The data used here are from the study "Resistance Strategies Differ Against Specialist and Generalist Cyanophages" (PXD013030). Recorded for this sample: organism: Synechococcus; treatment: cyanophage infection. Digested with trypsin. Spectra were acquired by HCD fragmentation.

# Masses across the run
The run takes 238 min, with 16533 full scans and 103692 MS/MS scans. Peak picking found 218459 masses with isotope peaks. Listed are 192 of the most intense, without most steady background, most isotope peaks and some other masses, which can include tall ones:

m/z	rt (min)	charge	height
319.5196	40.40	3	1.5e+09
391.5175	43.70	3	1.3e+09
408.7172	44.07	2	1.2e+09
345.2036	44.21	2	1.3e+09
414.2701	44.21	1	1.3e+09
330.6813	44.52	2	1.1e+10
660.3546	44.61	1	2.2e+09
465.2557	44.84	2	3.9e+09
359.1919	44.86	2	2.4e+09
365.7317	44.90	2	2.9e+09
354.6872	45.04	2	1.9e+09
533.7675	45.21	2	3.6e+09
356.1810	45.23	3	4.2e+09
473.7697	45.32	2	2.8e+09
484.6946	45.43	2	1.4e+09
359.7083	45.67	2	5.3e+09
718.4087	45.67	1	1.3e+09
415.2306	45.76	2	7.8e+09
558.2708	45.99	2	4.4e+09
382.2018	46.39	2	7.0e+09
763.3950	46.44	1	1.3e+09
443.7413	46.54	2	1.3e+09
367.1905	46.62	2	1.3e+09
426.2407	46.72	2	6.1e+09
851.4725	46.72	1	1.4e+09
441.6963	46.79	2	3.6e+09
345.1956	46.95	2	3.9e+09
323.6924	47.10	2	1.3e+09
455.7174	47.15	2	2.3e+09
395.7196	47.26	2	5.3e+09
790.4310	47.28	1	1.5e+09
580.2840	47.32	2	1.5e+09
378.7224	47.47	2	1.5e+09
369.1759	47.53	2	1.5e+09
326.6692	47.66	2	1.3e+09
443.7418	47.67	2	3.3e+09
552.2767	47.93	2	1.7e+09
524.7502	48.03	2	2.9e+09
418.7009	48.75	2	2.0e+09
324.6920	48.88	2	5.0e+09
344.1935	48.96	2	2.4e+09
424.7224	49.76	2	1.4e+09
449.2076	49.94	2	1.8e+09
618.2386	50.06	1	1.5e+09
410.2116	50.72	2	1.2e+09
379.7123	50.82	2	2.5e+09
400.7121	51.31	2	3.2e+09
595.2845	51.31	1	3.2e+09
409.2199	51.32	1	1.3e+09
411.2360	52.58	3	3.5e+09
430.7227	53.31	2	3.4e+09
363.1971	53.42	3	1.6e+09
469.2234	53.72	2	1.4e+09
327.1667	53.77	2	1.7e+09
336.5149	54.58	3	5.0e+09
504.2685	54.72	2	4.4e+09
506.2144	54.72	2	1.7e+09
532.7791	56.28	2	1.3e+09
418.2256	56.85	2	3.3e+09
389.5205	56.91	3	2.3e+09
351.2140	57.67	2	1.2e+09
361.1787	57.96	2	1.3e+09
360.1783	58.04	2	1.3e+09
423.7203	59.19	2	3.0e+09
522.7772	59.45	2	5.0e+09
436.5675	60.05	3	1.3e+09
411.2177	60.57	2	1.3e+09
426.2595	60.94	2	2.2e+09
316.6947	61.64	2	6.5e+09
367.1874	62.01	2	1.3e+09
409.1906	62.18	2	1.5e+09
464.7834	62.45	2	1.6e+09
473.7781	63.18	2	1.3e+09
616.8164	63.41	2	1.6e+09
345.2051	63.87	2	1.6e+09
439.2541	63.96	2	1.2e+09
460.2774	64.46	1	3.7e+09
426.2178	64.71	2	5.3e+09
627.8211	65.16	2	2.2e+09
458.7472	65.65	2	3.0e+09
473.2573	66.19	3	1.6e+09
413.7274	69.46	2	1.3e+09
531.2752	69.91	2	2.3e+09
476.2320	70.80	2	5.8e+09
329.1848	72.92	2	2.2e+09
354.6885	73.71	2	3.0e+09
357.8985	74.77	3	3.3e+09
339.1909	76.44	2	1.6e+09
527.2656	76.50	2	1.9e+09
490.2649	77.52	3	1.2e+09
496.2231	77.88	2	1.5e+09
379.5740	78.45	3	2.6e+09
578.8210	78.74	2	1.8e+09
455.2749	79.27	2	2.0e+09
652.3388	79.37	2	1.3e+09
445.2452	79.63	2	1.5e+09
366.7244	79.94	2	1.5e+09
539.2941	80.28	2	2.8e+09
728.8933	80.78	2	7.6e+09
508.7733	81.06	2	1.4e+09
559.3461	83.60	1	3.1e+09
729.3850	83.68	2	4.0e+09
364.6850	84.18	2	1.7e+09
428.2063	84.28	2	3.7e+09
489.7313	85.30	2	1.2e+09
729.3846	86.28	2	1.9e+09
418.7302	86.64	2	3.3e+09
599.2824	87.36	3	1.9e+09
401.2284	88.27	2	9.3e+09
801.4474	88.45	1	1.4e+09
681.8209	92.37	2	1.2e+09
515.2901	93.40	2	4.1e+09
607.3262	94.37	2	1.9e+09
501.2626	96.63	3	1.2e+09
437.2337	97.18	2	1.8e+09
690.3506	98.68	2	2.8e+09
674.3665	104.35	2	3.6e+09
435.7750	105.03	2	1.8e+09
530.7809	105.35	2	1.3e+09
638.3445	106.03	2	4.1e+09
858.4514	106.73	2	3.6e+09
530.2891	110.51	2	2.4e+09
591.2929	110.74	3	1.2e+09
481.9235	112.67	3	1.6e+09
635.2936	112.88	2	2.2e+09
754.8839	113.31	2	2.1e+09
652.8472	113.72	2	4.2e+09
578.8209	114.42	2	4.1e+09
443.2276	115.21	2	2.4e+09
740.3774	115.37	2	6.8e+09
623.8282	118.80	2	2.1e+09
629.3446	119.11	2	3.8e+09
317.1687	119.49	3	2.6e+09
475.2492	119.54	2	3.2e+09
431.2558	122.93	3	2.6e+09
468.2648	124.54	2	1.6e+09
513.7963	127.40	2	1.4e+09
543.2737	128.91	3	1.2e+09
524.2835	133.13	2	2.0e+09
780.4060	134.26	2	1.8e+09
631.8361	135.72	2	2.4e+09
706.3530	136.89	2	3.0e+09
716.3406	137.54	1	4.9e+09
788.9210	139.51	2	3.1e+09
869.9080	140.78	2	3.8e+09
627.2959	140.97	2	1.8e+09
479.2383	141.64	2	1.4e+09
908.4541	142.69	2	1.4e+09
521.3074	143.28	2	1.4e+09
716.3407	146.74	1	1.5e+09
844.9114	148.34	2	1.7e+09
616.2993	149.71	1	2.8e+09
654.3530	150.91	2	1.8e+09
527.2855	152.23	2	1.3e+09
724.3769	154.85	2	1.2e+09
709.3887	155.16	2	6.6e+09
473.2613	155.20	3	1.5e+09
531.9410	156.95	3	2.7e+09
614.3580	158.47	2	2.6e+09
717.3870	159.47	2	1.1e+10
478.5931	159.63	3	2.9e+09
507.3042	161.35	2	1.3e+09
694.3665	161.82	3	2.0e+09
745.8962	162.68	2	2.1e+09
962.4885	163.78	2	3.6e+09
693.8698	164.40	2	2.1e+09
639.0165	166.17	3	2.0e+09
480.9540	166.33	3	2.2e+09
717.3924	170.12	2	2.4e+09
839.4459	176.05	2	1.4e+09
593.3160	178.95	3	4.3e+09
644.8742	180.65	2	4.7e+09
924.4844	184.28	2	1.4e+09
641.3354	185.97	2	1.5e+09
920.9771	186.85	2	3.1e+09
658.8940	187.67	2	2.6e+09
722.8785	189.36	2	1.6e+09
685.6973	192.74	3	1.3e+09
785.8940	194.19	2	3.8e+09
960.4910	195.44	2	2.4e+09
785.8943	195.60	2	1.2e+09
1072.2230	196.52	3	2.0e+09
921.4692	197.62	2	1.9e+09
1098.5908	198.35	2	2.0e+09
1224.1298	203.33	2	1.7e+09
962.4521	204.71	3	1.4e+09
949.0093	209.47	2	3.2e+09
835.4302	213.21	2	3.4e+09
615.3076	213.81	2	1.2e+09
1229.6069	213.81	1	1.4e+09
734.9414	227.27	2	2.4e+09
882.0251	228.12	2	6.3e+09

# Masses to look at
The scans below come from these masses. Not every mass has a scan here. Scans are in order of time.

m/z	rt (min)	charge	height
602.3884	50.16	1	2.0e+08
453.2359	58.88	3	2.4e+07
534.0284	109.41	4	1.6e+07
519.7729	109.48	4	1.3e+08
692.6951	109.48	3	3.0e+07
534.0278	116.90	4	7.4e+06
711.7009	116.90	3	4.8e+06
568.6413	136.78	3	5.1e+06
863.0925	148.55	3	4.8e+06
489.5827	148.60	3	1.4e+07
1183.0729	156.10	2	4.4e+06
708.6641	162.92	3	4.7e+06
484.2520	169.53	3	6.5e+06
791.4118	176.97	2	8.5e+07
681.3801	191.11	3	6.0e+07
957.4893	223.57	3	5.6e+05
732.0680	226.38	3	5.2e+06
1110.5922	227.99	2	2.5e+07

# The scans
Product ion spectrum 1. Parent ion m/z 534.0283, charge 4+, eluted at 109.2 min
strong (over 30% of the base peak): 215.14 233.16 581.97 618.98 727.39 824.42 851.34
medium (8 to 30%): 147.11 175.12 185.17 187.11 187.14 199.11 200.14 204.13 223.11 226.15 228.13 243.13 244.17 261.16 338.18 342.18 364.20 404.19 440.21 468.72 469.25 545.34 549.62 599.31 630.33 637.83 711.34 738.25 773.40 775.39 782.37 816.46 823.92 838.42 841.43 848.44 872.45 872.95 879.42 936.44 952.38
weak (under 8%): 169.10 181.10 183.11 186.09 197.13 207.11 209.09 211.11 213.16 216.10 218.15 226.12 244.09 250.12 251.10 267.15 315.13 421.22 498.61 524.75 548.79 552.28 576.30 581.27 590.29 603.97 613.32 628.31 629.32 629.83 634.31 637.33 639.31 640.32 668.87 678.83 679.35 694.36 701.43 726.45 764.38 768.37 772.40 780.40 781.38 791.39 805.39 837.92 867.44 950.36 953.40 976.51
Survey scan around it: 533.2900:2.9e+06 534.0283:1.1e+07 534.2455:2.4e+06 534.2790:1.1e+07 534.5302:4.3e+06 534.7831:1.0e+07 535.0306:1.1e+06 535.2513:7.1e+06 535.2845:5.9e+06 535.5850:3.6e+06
Proposed peptide: FIEPPKLEDK[+57.0215]PAESGGYAK
Assignment confidence: low, 40%
Competing matches: FIEPPK[+57.0215]LEDKPAESGGYAK (very low, 15%); FIEPPKLED[+57.0215]KPAESGGYAK (very low, 10%)
Fragment ions (best match): y1 (147.11); y2-H2O (200.14); y4-NH3++ (211.11); y2 (218.15); a2 (233.16); b2 (261.16); y9++ (440.21); y15+++ (549.62); y16+++ (581.97); y11++ (590.29); b17+++ (639.31); y14++ (775.39); y8 (782.37); y15++ (823.92); b15++ (848.44); y16++ (872.45); y16++ M+1 (872.95); y9 (879.42)

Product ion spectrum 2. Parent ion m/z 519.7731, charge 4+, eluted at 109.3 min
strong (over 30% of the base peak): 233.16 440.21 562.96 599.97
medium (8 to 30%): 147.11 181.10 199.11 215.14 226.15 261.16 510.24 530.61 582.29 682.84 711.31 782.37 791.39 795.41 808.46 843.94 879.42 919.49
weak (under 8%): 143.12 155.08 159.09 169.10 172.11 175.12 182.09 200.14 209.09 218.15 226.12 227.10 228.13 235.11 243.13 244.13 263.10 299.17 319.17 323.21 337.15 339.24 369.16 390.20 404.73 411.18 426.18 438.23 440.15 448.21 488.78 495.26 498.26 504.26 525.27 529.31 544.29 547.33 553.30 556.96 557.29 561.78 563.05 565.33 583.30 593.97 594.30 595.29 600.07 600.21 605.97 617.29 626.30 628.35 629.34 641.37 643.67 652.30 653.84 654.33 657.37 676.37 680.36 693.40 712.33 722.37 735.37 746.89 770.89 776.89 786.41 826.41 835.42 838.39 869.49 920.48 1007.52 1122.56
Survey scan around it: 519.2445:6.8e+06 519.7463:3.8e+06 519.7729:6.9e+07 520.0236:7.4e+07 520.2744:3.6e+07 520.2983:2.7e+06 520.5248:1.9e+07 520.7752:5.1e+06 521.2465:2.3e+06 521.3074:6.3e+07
Proposed peptide: FIEPPKLEDKPAESGGYAK
Assignment confidence: very high, 99%
Fragment ions: y1 (147.11); int PA (169.10); int EP-CO (199.11); y2-H2O (200.14); int EP-H2O (209.09); int IE-CO (215.14); y2 (218.15); int PK (226.15); int EP (227.10); a2 (233.16); int YA (235.11); int IE (243.13); int DK (244.13); b2 (261.16); int PPK (323.21); int PKL (339.24); b3 (390.20); b7-NH3++ (404.73); y4 (438.23); y9++ (440.21); y5 (495.26); y14+++ (498.26); y10++ (504.26); y15+++ (530.61); y11++ (561.78); y16+++ (562.96); int PPKLE (565.33); y6 (582.29); y17+++ (605.97); y12-H2O++ (617.29); y12++ (626.30); y18+++ (643.67); int PPKLED (680.36); y13++ (682.84); y14++ (746.89); y8 (782.37); y15-H2O++ (786.41); y15++ (795.41); b7-NH3 (808.46); y16-NH3++ (835.42); y16++ (843.94); y9 (879.42); y10 (1007.52)

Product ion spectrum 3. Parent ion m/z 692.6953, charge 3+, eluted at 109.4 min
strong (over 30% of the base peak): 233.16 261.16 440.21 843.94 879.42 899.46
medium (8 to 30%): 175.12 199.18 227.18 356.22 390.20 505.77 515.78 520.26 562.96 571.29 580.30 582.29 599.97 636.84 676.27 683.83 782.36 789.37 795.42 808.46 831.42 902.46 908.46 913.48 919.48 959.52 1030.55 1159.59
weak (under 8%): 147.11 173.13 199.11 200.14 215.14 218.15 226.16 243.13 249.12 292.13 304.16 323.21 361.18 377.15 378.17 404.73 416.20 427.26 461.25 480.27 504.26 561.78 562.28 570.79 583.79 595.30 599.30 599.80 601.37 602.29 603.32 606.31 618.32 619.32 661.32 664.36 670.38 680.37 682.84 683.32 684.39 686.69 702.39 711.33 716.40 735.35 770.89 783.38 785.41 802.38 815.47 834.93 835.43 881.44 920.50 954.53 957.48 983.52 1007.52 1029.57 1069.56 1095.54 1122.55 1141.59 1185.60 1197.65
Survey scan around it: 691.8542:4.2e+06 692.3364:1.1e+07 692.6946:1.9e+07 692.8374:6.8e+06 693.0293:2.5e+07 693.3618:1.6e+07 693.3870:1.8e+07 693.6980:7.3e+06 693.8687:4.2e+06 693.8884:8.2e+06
Same neutral mass as scan 2, in a different charge state and at about the same time. Recurring here: scan 2's y9++, y10, y10++, y11++, y13++, y15++, y16++ and y16+++.
Proposed peptide: FIEPPKLEDKPAESGGYAK
Assignment confidence: very high, 99%
Fragment ions: y1 (147.11); y2-H2O (200.14); int IE-CO (215.14); y2 (218.15); int PK (226.16); a2 (233.16); int IE (243.13); b2 (261.16); int GYA (292.13); int PPK (323.21); b3 (390.20); b7-NH3++ (404.73); y9++ (440.21); y10++ (504.26); y11++ (561.78); y11++ M+1 (562.28); y16+++ (562.96); y6 (582.29); int PPKLED (680.37); y13++ (682.84); parent-H2O+++ (686.69); y7 (711.33); y8 (782.36); y15++ (795.42); b7-NH3 (808.46); y16-H2O++ (834.93); y16-NH3++ (835.43); y16++ (843.94); y9 (879.42); y17-H2O++ (899.46); y17++ (908.46); b8 (954.53); y10 (1007.52); b9 (1069.56); y11 (1122.55); b10 (1197.65)
Likely also present: LLEAKDDALIER/2 at m/z 693.39, with y1 (175.12); b2 (227.18); y2 (304.16); b3 (356.22); y5 (601.37); y6 (716.40); b7 (785.41); y7 (831.42); y8 (959.52); y9 (1030.55); y10 (1159.59)

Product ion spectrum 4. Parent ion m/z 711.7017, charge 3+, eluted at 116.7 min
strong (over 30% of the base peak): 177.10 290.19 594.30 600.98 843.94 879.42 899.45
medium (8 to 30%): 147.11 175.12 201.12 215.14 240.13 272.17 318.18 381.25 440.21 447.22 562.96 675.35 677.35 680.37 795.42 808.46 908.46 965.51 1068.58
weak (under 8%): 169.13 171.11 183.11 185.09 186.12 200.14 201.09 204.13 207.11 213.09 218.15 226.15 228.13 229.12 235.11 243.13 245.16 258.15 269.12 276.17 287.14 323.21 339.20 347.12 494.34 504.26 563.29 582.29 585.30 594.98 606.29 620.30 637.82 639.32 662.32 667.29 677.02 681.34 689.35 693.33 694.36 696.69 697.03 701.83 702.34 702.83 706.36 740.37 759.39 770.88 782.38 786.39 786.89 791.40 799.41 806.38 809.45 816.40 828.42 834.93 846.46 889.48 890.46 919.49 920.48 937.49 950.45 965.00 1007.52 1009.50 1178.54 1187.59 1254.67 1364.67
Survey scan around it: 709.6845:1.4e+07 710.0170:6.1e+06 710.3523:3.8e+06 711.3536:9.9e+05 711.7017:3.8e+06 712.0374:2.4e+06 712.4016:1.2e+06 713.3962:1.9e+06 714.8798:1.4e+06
Against scan 3, this peptide measures about 57.02 Da heavier. Recurring here: scan 3's y9, y9++, y10, y10++, y15++, y16++, y16+++ and y17++. Shifted by that mass: that scan's b2 to 318.18, b3 to 447.22, b10 to 1254.67.
Proposed peptide: [+57.0215]-FIEPPKLEDKPAESGGYAK
Assignment confidence: moderate, 80%
Fragment ions: y1 (147.11); a1 (177.10); y2-H2O (200.14); int AE (201.09); y2-NH3 (201.12); int YA-CO (207.11); int IE-CO (215.14); y2 (218.15); int PK (226.15); int YA (235.11); int IE (243.13); a2 (290.19); b2 (318.18); int PPK (323.21); y9++ (440.21); b3 (447.22); y10++ (504.26); y16+++ (562.96); y6 (582.29); y8 (782.38); y15-NH3++ (786.89); y15++ (795.42); y16-H2O++ (834.93); y16++ (843.94); y9 (879.42); y17-H2O++ (899.45); y17++ (908.46); y18++ (965.00); y18++ M+1 (965.51); y10 (1007.52); b10 (1254.67); y13 (1364.67)

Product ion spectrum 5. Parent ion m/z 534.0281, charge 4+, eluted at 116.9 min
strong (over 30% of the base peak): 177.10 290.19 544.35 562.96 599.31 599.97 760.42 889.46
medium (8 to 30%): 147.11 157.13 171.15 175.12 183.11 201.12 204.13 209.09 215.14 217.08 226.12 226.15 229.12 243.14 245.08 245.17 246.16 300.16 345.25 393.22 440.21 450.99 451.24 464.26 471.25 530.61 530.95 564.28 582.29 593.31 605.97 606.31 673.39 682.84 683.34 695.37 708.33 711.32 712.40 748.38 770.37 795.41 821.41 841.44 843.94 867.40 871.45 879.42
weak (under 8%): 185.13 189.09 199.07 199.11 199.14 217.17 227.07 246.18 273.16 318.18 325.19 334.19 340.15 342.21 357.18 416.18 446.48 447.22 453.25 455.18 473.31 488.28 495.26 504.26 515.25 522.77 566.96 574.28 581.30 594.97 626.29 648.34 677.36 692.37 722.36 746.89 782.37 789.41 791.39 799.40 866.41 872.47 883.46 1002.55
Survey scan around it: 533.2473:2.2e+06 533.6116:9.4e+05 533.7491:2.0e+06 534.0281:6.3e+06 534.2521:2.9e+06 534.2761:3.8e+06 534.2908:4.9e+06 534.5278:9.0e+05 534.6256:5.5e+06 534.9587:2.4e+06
Compared with scan 3, the neutral mass is about 57.02 Da heavier. Recurring here: that scan's y8, y9, y9++, y10++, y13++, y15++, y16++ and y16+++. Shifted by that mass: that scan's b2 to 318.18, b3 to 447.22.
Proposed peptide: [+57.0215]-FIEPPKLEDKPAESGGYAK
Assignment confidence: moderate, 65%
Fragment ions: y1 (147.11); a1 (177.10); y2-NH3 (201.12); a2 (290.19); b2 (318.18); y9++ (440.21); b3 (447.22); y5 (495.26); y10++ (504.26); y15+++ (530.61); y15+++ M+1 (530.95); y16+++ (562.96); y6-H2O (564.28); y6 (582.29); y17+++ (605.97); y17+++ M+1 (606.31); y13++ (682.84); y13++ M+1 (683.34); y14++ (746.89); y8 (782.37); y15++ (795.41); y16++ (843.94); y9 (879.42)

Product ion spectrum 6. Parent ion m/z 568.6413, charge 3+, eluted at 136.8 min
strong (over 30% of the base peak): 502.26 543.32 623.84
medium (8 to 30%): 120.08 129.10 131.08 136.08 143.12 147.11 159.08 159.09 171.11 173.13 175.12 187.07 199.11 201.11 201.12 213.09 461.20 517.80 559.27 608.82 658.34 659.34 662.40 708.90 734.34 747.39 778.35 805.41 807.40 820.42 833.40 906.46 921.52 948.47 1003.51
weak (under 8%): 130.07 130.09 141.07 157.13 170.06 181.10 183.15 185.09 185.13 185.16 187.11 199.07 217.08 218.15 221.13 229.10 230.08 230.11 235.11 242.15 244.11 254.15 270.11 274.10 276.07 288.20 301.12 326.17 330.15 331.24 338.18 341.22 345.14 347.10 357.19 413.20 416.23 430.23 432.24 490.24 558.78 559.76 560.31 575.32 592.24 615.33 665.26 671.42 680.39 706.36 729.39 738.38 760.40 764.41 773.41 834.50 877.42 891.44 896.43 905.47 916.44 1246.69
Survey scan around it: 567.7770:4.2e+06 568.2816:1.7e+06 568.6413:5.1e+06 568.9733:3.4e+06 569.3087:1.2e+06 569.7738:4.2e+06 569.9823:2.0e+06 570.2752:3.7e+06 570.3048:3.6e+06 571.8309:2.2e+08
Proposed peptide: ASEGIPDLSYKPSLAR
Assignment confidence: high, 90%
Fragment ions: a2 (131.08); Imm-Y (136.08); b2-H2O (141.07); b2 (159.08); y1 (175.12); b3-H2O (270.11); int SEG (274.10); int IPD (326.17); b4 (345.14); int PDLS (413.20); y9++ (517.80); y5 (543.32); y10++ (575.32); y11-NH3++ (615.33); y11++ (623.84); y6 (671.42); y12++ (680.39); y13++ (708.90); y14-H2O++ (764.41); y14++ (773.41); y8 (921.52); y11 (1246.69)

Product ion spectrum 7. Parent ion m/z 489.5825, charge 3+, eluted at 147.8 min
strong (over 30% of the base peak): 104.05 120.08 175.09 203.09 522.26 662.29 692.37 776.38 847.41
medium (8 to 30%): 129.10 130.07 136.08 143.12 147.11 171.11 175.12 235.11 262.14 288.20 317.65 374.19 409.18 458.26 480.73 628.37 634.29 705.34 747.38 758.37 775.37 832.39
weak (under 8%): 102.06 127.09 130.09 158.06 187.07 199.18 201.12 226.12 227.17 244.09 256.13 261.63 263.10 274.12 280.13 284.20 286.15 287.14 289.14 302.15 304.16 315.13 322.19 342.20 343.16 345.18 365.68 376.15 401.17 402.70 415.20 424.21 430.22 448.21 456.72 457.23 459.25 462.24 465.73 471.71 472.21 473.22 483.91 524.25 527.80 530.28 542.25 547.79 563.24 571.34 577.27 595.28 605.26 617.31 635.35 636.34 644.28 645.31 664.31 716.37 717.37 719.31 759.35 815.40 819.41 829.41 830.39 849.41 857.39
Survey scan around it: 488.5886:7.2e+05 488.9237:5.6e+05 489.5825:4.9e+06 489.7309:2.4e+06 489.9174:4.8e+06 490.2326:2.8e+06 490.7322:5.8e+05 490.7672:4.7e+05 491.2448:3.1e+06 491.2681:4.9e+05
Proposed peptide: ERN[+0.9840]GFGIGILM[+15.9949]DK
Assignment confidence: high, 95%
Fragment ions: a1 (102.06); Imm-M (104.05); Imm-F (120.08); y1-H2O (129.10); y1-NH3 (130.09); y1 (147.11); y4++ (261.63); y2 (262.14); int IGI (284.20); b2 (286.15); int LM[+15.9949]D (376.15); b3 (401.17); y3 (409.18); y4-CH4SO (458.26); parent-NH3+++ (483.91); y4 (522.26); y5-CH4SO (571.34); b5 (605.26); y6-CH4SO (628.37); a6 (634.29); y5 (635.35); b6-H2O (644.28); b6 (662.29); y6 (692.37); a7 (747.38); b7 (775.37); b8 (832.39)

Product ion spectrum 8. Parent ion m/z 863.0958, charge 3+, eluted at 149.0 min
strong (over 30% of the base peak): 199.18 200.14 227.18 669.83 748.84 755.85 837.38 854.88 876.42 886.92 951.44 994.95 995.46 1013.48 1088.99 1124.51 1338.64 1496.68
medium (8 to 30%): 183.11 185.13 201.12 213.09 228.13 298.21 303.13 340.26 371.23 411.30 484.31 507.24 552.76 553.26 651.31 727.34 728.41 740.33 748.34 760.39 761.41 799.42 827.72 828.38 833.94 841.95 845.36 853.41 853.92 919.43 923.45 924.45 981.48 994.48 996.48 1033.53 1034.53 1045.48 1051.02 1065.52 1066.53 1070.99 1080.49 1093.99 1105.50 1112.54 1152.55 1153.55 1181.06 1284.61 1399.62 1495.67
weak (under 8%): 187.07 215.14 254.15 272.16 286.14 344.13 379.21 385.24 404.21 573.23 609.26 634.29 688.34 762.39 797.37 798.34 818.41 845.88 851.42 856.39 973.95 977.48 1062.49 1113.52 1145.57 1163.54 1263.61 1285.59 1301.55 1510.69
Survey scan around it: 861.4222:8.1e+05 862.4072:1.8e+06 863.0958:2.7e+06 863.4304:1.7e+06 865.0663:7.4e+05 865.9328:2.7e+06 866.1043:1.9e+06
Proposed peptide: LLLASTSEVYGDPEVHPQPESYR
Assignment confidence: very high, 99%
Fragment ions: int LA (185.13); a2 (199.18); int DP (213.09); b2 (227.18); int LLA (298.21); b3 (340.26); int LLAS (385.24); b4 (411.30); y8++ (507.24); y5 (651.31); y11++ (669.83); int PEVHPQ (688.34); y12++ (727.34); y13++ (755.85); y14-H2O++ (828.38); y14++ (837.38); y7 (876.42); y15++ (886.92); y16++ (951.44); y17++ (994.95); y8-H2O (995.46); y8 (1013.48); y18++ (1045.48); y19-NH3++ (1080.49); y19++ (1088.99); y9 (1112.54); y20++ (1124.51); y21++ (1181.06); y11 (1338.64); y13 (1510.69)

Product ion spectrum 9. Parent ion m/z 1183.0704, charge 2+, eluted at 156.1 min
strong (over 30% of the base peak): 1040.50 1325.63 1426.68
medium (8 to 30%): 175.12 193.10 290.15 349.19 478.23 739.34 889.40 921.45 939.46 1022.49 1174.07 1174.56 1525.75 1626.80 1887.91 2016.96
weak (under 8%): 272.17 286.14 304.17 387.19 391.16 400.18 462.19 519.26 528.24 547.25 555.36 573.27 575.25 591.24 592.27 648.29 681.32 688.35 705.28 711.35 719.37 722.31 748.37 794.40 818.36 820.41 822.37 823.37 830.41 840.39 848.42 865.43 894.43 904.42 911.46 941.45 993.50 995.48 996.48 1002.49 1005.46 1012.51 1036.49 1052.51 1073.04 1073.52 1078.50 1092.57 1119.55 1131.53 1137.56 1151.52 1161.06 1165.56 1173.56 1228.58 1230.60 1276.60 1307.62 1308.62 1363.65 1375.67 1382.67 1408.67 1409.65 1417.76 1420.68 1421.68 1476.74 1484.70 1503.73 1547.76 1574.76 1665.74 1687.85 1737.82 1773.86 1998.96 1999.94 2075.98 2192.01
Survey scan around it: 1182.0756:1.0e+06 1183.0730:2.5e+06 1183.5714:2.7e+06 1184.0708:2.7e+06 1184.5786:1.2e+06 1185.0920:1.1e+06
Proposed peptide: [+57.0215]-YKENFTVTPPEIALNEGDDR
Assignment confidence: moderate, 80%
Competing matches: YK[+57.0215]ENFTVTPPEIALNEGDDR (very low, 10%)
Fragment ions (best match): y1 (175.12); a1 (193.10); y2 (290.15); b2 (349.19); int ENF (391.16); y4 (462.19); b3 (478.23); int KENF (519.26); b4-NH3 (575.25); y5 (591.24); b4 (592.27); y6 (705.28); a5 (711.35); b5-NH3 (722.31); b5 (739.34); y7 (818.36); b6-H2O (822.37); b6 (840.39); y8 (889.40); a7 (911.46); b7-H2O (921.45); b7 (939.46); y9 (1002.49); a8 (1012.51); b8-H2O (1022.49); b8 (1040.50); y19++ (1073.04); b9-H2O (1119.55); y10 (1131.53); b9 (1137.56); parent-H2O++ (1174.07); parent-NH3++ (1174.56); y11 (1228.58); y12-H2O (1307.62); y12-H2O M+1 (1308.62); y12 (1325.63); b11 (1363.65); y13-H2O (1408.67); y13-NH3 (1409.65); y13 (1426.68); b12 (1476.74); y14 (1525.75); y15 (1626.80); y16 (1773.86); y17 (1887.91); y18-NH3 (1999.94); y18 (2016.96); b18 (2075.98)

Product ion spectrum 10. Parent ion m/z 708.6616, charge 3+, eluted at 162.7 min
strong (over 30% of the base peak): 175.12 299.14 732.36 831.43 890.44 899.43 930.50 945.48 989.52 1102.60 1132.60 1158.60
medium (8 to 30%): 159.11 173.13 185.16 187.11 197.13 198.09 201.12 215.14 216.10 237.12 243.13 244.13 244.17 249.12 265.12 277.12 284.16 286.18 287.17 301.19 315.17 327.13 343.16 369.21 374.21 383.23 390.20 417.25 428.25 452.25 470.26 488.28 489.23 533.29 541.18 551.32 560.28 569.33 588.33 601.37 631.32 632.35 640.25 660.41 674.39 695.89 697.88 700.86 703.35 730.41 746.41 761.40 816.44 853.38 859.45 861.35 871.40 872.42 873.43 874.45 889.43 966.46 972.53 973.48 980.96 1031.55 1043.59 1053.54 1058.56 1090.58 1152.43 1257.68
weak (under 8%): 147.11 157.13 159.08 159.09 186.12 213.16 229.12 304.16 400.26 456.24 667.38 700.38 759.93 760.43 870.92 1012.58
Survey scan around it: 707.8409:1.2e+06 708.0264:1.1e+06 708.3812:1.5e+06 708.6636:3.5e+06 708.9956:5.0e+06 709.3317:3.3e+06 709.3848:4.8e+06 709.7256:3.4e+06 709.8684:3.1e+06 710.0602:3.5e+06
Proposed peptide: YYGGC[+57.0215]EHVDAIEELAIER
Assignment confidence: very high, 99%
Fragment ions: y1 (175.12); a2 (299.14); y5++ (301.19); y2 (304.16); b2 (327.13); y3 (417.25); y4 (488.28); y5 (601.37); y12++ (697.88); y6 (730.41); y7 (859.45); y15++ (870.92); y16++ (899.43); y8 (972.53); y17++ (980.96); y9 (1043.59); b10 (1152.43); y10 (1158.60); y11 (1257.68)

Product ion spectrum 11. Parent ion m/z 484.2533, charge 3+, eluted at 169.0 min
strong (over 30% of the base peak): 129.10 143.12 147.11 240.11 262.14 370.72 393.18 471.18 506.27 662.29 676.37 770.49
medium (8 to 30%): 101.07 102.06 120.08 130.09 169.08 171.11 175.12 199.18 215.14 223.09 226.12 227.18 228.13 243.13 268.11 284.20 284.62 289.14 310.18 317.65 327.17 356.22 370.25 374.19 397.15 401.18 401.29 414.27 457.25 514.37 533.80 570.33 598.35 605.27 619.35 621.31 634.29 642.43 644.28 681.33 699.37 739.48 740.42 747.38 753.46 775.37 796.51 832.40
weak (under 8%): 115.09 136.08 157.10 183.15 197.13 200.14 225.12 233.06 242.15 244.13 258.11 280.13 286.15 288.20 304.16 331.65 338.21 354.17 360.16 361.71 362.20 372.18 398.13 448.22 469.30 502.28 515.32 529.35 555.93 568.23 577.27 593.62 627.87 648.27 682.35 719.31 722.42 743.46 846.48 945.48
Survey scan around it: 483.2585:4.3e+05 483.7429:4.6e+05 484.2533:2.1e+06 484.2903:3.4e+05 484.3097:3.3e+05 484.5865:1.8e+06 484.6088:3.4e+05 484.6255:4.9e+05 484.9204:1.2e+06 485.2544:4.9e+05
Against scan 7, the neutral mass is about 15.99 Da lighter. The peaks in common include scan 7's b2, b3, b5, b6, b7, b8, y1 and y2. Shifted by that mass: that scan's y3 to 393.18, y4 to 506.27, y5 to 619.35, y6 to 676.37.
Proposed peptide: ERN[+0.9840]GFGIGILMDK
Assignment confidence: very high, 98%
Fragment ions: a1 (102.06); Imm-F (120.08); y1-H2O (129.10); y1-NH3 (130.09); y1 (147.11); int GIG (228.13); y2-H2O (244.13); y2 (262.14); int IGI (284.20); b2 (286.15); y5++ (310.18); b6++ (331.65); int LMD (360.16); y3 (393.18); b3 (401.18); y4 (506.27); a5 (577.27); b5 (605.27); y5 (619.35); a6 (634.29); b6-H2O (644.28); b6 (662.29); y6 (676.37); a7 (747.38); b7 (775.37); b8 (832.40); y8 (846.48); b9 (945.48)

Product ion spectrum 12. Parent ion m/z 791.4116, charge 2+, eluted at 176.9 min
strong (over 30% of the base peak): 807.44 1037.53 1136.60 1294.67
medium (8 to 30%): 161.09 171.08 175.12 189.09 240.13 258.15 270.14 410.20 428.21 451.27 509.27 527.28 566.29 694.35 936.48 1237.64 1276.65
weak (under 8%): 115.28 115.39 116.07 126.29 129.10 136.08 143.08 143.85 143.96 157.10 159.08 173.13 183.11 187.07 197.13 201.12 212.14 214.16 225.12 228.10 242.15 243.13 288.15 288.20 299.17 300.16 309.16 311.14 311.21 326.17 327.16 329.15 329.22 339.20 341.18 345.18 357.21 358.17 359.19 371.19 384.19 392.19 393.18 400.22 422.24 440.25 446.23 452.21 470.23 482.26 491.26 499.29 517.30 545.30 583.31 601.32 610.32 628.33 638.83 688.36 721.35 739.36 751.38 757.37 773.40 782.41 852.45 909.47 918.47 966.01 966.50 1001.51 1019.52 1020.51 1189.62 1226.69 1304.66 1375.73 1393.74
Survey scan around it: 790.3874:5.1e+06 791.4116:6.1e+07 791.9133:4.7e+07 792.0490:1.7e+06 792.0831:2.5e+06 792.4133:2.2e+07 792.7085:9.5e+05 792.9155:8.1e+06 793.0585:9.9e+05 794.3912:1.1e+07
Proposed peptide: STVGTVTEIQDYLR
Assignment confidence: very high, 99%
Fragment ions: int VG-CO (129.10); Imm-Y (136.08); int VG (157.10); int GT (159.08); a2 (161.09); b2-H2O (171.08); int TV-CO (173.13); y1 (175.12); int TV-H2O (183.11); b2 (189.09); int TV (201.12); int IQ-CO (214.16); int EI-H2O (225.12); int TVG-H2O (240.13); int IQ (242.15); int EI (243.13); int TVG (258.15); b3-H2O (270.14); b3 (288.15); y2 (288.20); b4-H2O (327.16); b4 (345.18); int VGTV (357.21); int TVGT (359.19); int EIQ (371.19); b5-H2O (428.21); b5 (446.23); y3 (451.27); a6 (517.30); b6-H2O (527.28); b6 (545.30); y4 (566.29); y10-H2O++ (610.32); b7-H2O (628.33); y11-H2O++ (638.83); y12-H2O++ (688.36); y5 (694.35); b8-H2O (757.37); parent-H2O++ (782.41); y6 (807.44); y7-H2O (918.47); y7 (936.48); y8-H2O (1019.52); y8-NH3 (1020.51); y8 (1037.53); y9 (1136.60); y10 (1237.64); y11-H2O (1276.65); y11 (1294.67); y12-H2O (1375.73); y12 (1393.74)

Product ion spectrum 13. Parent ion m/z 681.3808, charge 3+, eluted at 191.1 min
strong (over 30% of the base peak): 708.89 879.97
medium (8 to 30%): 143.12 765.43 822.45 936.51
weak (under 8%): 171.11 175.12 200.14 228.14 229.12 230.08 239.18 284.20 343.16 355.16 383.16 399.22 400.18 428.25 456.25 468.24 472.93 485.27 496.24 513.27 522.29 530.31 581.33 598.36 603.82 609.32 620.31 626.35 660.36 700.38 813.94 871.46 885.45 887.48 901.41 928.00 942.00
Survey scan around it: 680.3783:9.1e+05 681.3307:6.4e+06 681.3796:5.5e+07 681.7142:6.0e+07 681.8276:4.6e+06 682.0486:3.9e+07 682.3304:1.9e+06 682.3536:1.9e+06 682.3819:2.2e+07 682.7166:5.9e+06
Proposed peptide: no confident match

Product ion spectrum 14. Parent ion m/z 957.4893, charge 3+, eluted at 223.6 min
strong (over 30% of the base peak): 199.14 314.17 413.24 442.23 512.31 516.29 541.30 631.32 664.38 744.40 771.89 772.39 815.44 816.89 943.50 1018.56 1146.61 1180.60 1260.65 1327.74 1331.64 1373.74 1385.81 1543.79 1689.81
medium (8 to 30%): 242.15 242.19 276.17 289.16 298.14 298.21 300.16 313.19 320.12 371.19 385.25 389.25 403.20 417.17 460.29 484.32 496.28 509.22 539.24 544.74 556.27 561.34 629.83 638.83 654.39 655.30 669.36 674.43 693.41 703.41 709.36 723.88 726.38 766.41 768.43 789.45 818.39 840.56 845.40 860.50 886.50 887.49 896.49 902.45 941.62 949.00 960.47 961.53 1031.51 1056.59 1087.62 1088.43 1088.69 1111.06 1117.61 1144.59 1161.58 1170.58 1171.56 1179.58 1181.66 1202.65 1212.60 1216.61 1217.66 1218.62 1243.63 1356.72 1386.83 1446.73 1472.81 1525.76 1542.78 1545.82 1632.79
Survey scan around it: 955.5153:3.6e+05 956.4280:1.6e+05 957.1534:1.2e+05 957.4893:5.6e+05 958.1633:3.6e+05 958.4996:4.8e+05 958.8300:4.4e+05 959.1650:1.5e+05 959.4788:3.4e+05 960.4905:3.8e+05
Proposed peptide: VVVDVPATTANLGPGFDC[+57.0215]LGAALDLNNR with an M+1 precursor
Assignment confidence: high, 95%
Fragment ions: b2 (199.14); int LGA (242.15); y2 (289.16); b3 (298.21); int ALD (300.16); int LGAA (313.19); int VVD (314.17); int GFD (320.12); int PATT (371.19); a4 (385.25); y3 (403.20); b4 (413.24); int PATTA (442.23); a5 (484.32); b5 (512.31); y4 (516.29); int PATTAN (556.27); y5 (631.32); y6-H2O (726.38); y6 (744.40); y7 (815.44); y15++ (816.89); y16++ (845.40); y9 (943.50); y10 (1056.59); y23-H2O++ (1170.58); y23++ (1179.58); y11 (1216.61); y12 (1331.64); b15-H2O (1373.74); y15 (1632.79); y16 (1689.81)

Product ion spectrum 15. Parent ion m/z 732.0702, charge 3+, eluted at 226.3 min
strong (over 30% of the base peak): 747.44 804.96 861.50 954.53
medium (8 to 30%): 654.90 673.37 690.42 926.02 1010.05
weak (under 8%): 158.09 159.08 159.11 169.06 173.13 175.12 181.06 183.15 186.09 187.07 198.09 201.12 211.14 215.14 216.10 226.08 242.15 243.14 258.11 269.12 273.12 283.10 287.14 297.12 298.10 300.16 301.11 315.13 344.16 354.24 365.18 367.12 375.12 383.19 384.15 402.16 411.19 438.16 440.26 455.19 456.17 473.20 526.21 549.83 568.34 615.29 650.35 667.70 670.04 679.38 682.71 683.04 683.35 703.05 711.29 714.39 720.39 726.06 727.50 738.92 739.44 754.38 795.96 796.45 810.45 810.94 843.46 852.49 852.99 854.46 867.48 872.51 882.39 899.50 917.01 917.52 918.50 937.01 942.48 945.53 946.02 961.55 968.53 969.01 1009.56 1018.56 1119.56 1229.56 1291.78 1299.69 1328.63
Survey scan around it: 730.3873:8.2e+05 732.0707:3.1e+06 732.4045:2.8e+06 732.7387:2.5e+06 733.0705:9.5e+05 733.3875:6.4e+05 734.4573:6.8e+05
Proposed peptide: ASQGELDNAPLIEEILGLRR
Assignment confidence: very high, 99%
Fragment ions: y1-NH3 (158.09); b2 (159.08); int GE-H2O (169.06); y1 (175.12); int PL-CO (183.15); int QG (186.09); int GE (187.07); int SQ-H2O (198.09); int PL (211.14); int EL-CO (215.14); int SQ (216.10); int EL (243.14); b3-H2O (269.12); int SQG (273.12); b3 (287.14); int QGE-H2O (297.12); int GEL (300.16); int DNA (301.11); int QGE (315.13); b4 (344.16); int SQGE (402.16); b5-H2O (455.19); b5-NH3 (456.17); b5 (473.20); y9++ (549.83); y11++ (654.90); y18+++ (679.38); y12++ (690.42); parent-H2O+++ (726.06); y6 (727.50); y13-NH3++ (738.92); y13++ (747.44); y14-H2O++ (795.96); y14-NH3++ (796.45); y14++ (804.96); y15-H2O++ (852.49); y15-NH3++ (852.99); y15++ (861.50); y16-H2O++ (917.01); y16-NH3++ (917.52); y16++ (926.02); y17-H2O++ (945.53); y17-NH3++ (946.02); y17++ (954.53); y18-H2O++ (1009.56); y18-NH3++ (1010.05); y18++ (1018.56); y11-NH3 (1291.78)

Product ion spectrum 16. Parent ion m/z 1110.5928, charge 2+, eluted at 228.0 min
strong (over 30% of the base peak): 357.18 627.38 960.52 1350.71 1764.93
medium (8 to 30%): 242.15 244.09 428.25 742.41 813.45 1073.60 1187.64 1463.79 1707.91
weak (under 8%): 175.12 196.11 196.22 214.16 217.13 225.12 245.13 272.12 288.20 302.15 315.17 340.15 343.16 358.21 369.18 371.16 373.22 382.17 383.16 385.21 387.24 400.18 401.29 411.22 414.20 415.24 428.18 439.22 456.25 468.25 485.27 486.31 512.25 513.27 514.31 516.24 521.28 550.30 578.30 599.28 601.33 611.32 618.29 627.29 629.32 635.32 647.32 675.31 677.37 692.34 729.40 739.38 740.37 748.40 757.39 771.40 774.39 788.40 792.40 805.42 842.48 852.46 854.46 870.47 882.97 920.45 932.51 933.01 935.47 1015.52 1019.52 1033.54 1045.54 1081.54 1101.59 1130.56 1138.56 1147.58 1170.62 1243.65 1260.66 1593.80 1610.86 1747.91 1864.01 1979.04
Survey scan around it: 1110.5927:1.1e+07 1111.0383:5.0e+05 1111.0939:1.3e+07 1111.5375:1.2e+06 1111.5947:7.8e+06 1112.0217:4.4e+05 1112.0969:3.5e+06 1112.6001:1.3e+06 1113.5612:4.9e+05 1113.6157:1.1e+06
Proposed peptide: IQDVGPFLYNLFADPEIIR
Assignment confidence: very high, 99%
Fragment ions: y1 (175.12); a2 (214.16); int PF-CO (217.13); b2-NH3 (225.12); b2 (242.15); int QD (244.09); int PF (245.13); int DVG (272.12); y2 (288.20); int GPF (302.15); b3-NH3 (340.15); int QDV (343.16); b3 (357.18); int PFL (358.21); int DVGP (369.18); int QDVG (400.18); y3 (401.29); int GPFL (415.24); a4 (428.25); b4-NH3 (439.22); b4 (456.25); a5 (485.27); b5 (513.27); int PFLY (521.28); y5 (627.38); int PFLYN (635.32); a7 (729.40); b7-H2O (739.38); b7-NH3 (740.37); y6 (742.41); int PFLYNL (748.40); b7 (757.39); y7 (813.45); a8 (842.48); b8-H2O (852.46); y14++ (854.46); b8 (870.47); y15++ (882.97); y8 (960.52); b9-H2O (1015.52); b9 (1033.54); y9 (1073.60); parent-H2O++ (1101.59); b10-NH3 (1130.56); b10 (1147.58); y10-NH3 (1170.62); y10 (1187.64); b11 (1260.66); y11 (1350.71); y12 (1463.79); b14 (1593.80); y13 (1610.86); y14 (1707.91); y15-NH3 (1747.91); y15 (1764.93); y16 (1864.01); y17 (1979.04)

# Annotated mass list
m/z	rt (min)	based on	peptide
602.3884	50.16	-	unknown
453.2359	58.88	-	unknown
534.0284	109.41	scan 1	FIEPPKLEDK[+57.0215]PAESGGYAK (only a guess)
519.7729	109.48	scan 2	FIEPPKLEDKPAESGGYAK
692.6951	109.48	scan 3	FIEPPKLEDKPAESGGYAK
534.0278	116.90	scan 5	[+57.0215]-FIEPPKLEDKPAESGGYAK (uncertain)
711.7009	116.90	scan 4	[+57.0215]-FIEPPKLEDKPAESGGYAK (uncertain)
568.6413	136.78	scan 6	ASEGIPDLSYKPSLAR
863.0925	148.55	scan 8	LLLASTSEVYGDPEVHPQPESYR
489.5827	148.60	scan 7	ERN[+0.9840]GFGIGILM[+15.9949]DK
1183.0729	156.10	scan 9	[+57.0215]-YKENFTVTPPEIALNEGDDR (site uncertain)
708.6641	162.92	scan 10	YYGGC[+57.0215]EHVDAIEELAIER
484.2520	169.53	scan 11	ERN[+0.9840]GFGIGILMDK
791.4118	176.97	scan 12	STVGTVTEIQDYLR
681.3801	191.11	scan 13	unknown
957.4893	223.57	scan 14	VVVDVPATTANLGPGFDC[+57.0215]LGAALDLNNR with an M+1 precursor
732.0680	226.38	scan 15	ASQGELDNAPLIEEILGLRR
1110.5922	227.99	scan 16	IQDVGPFLYNLFADPEIIR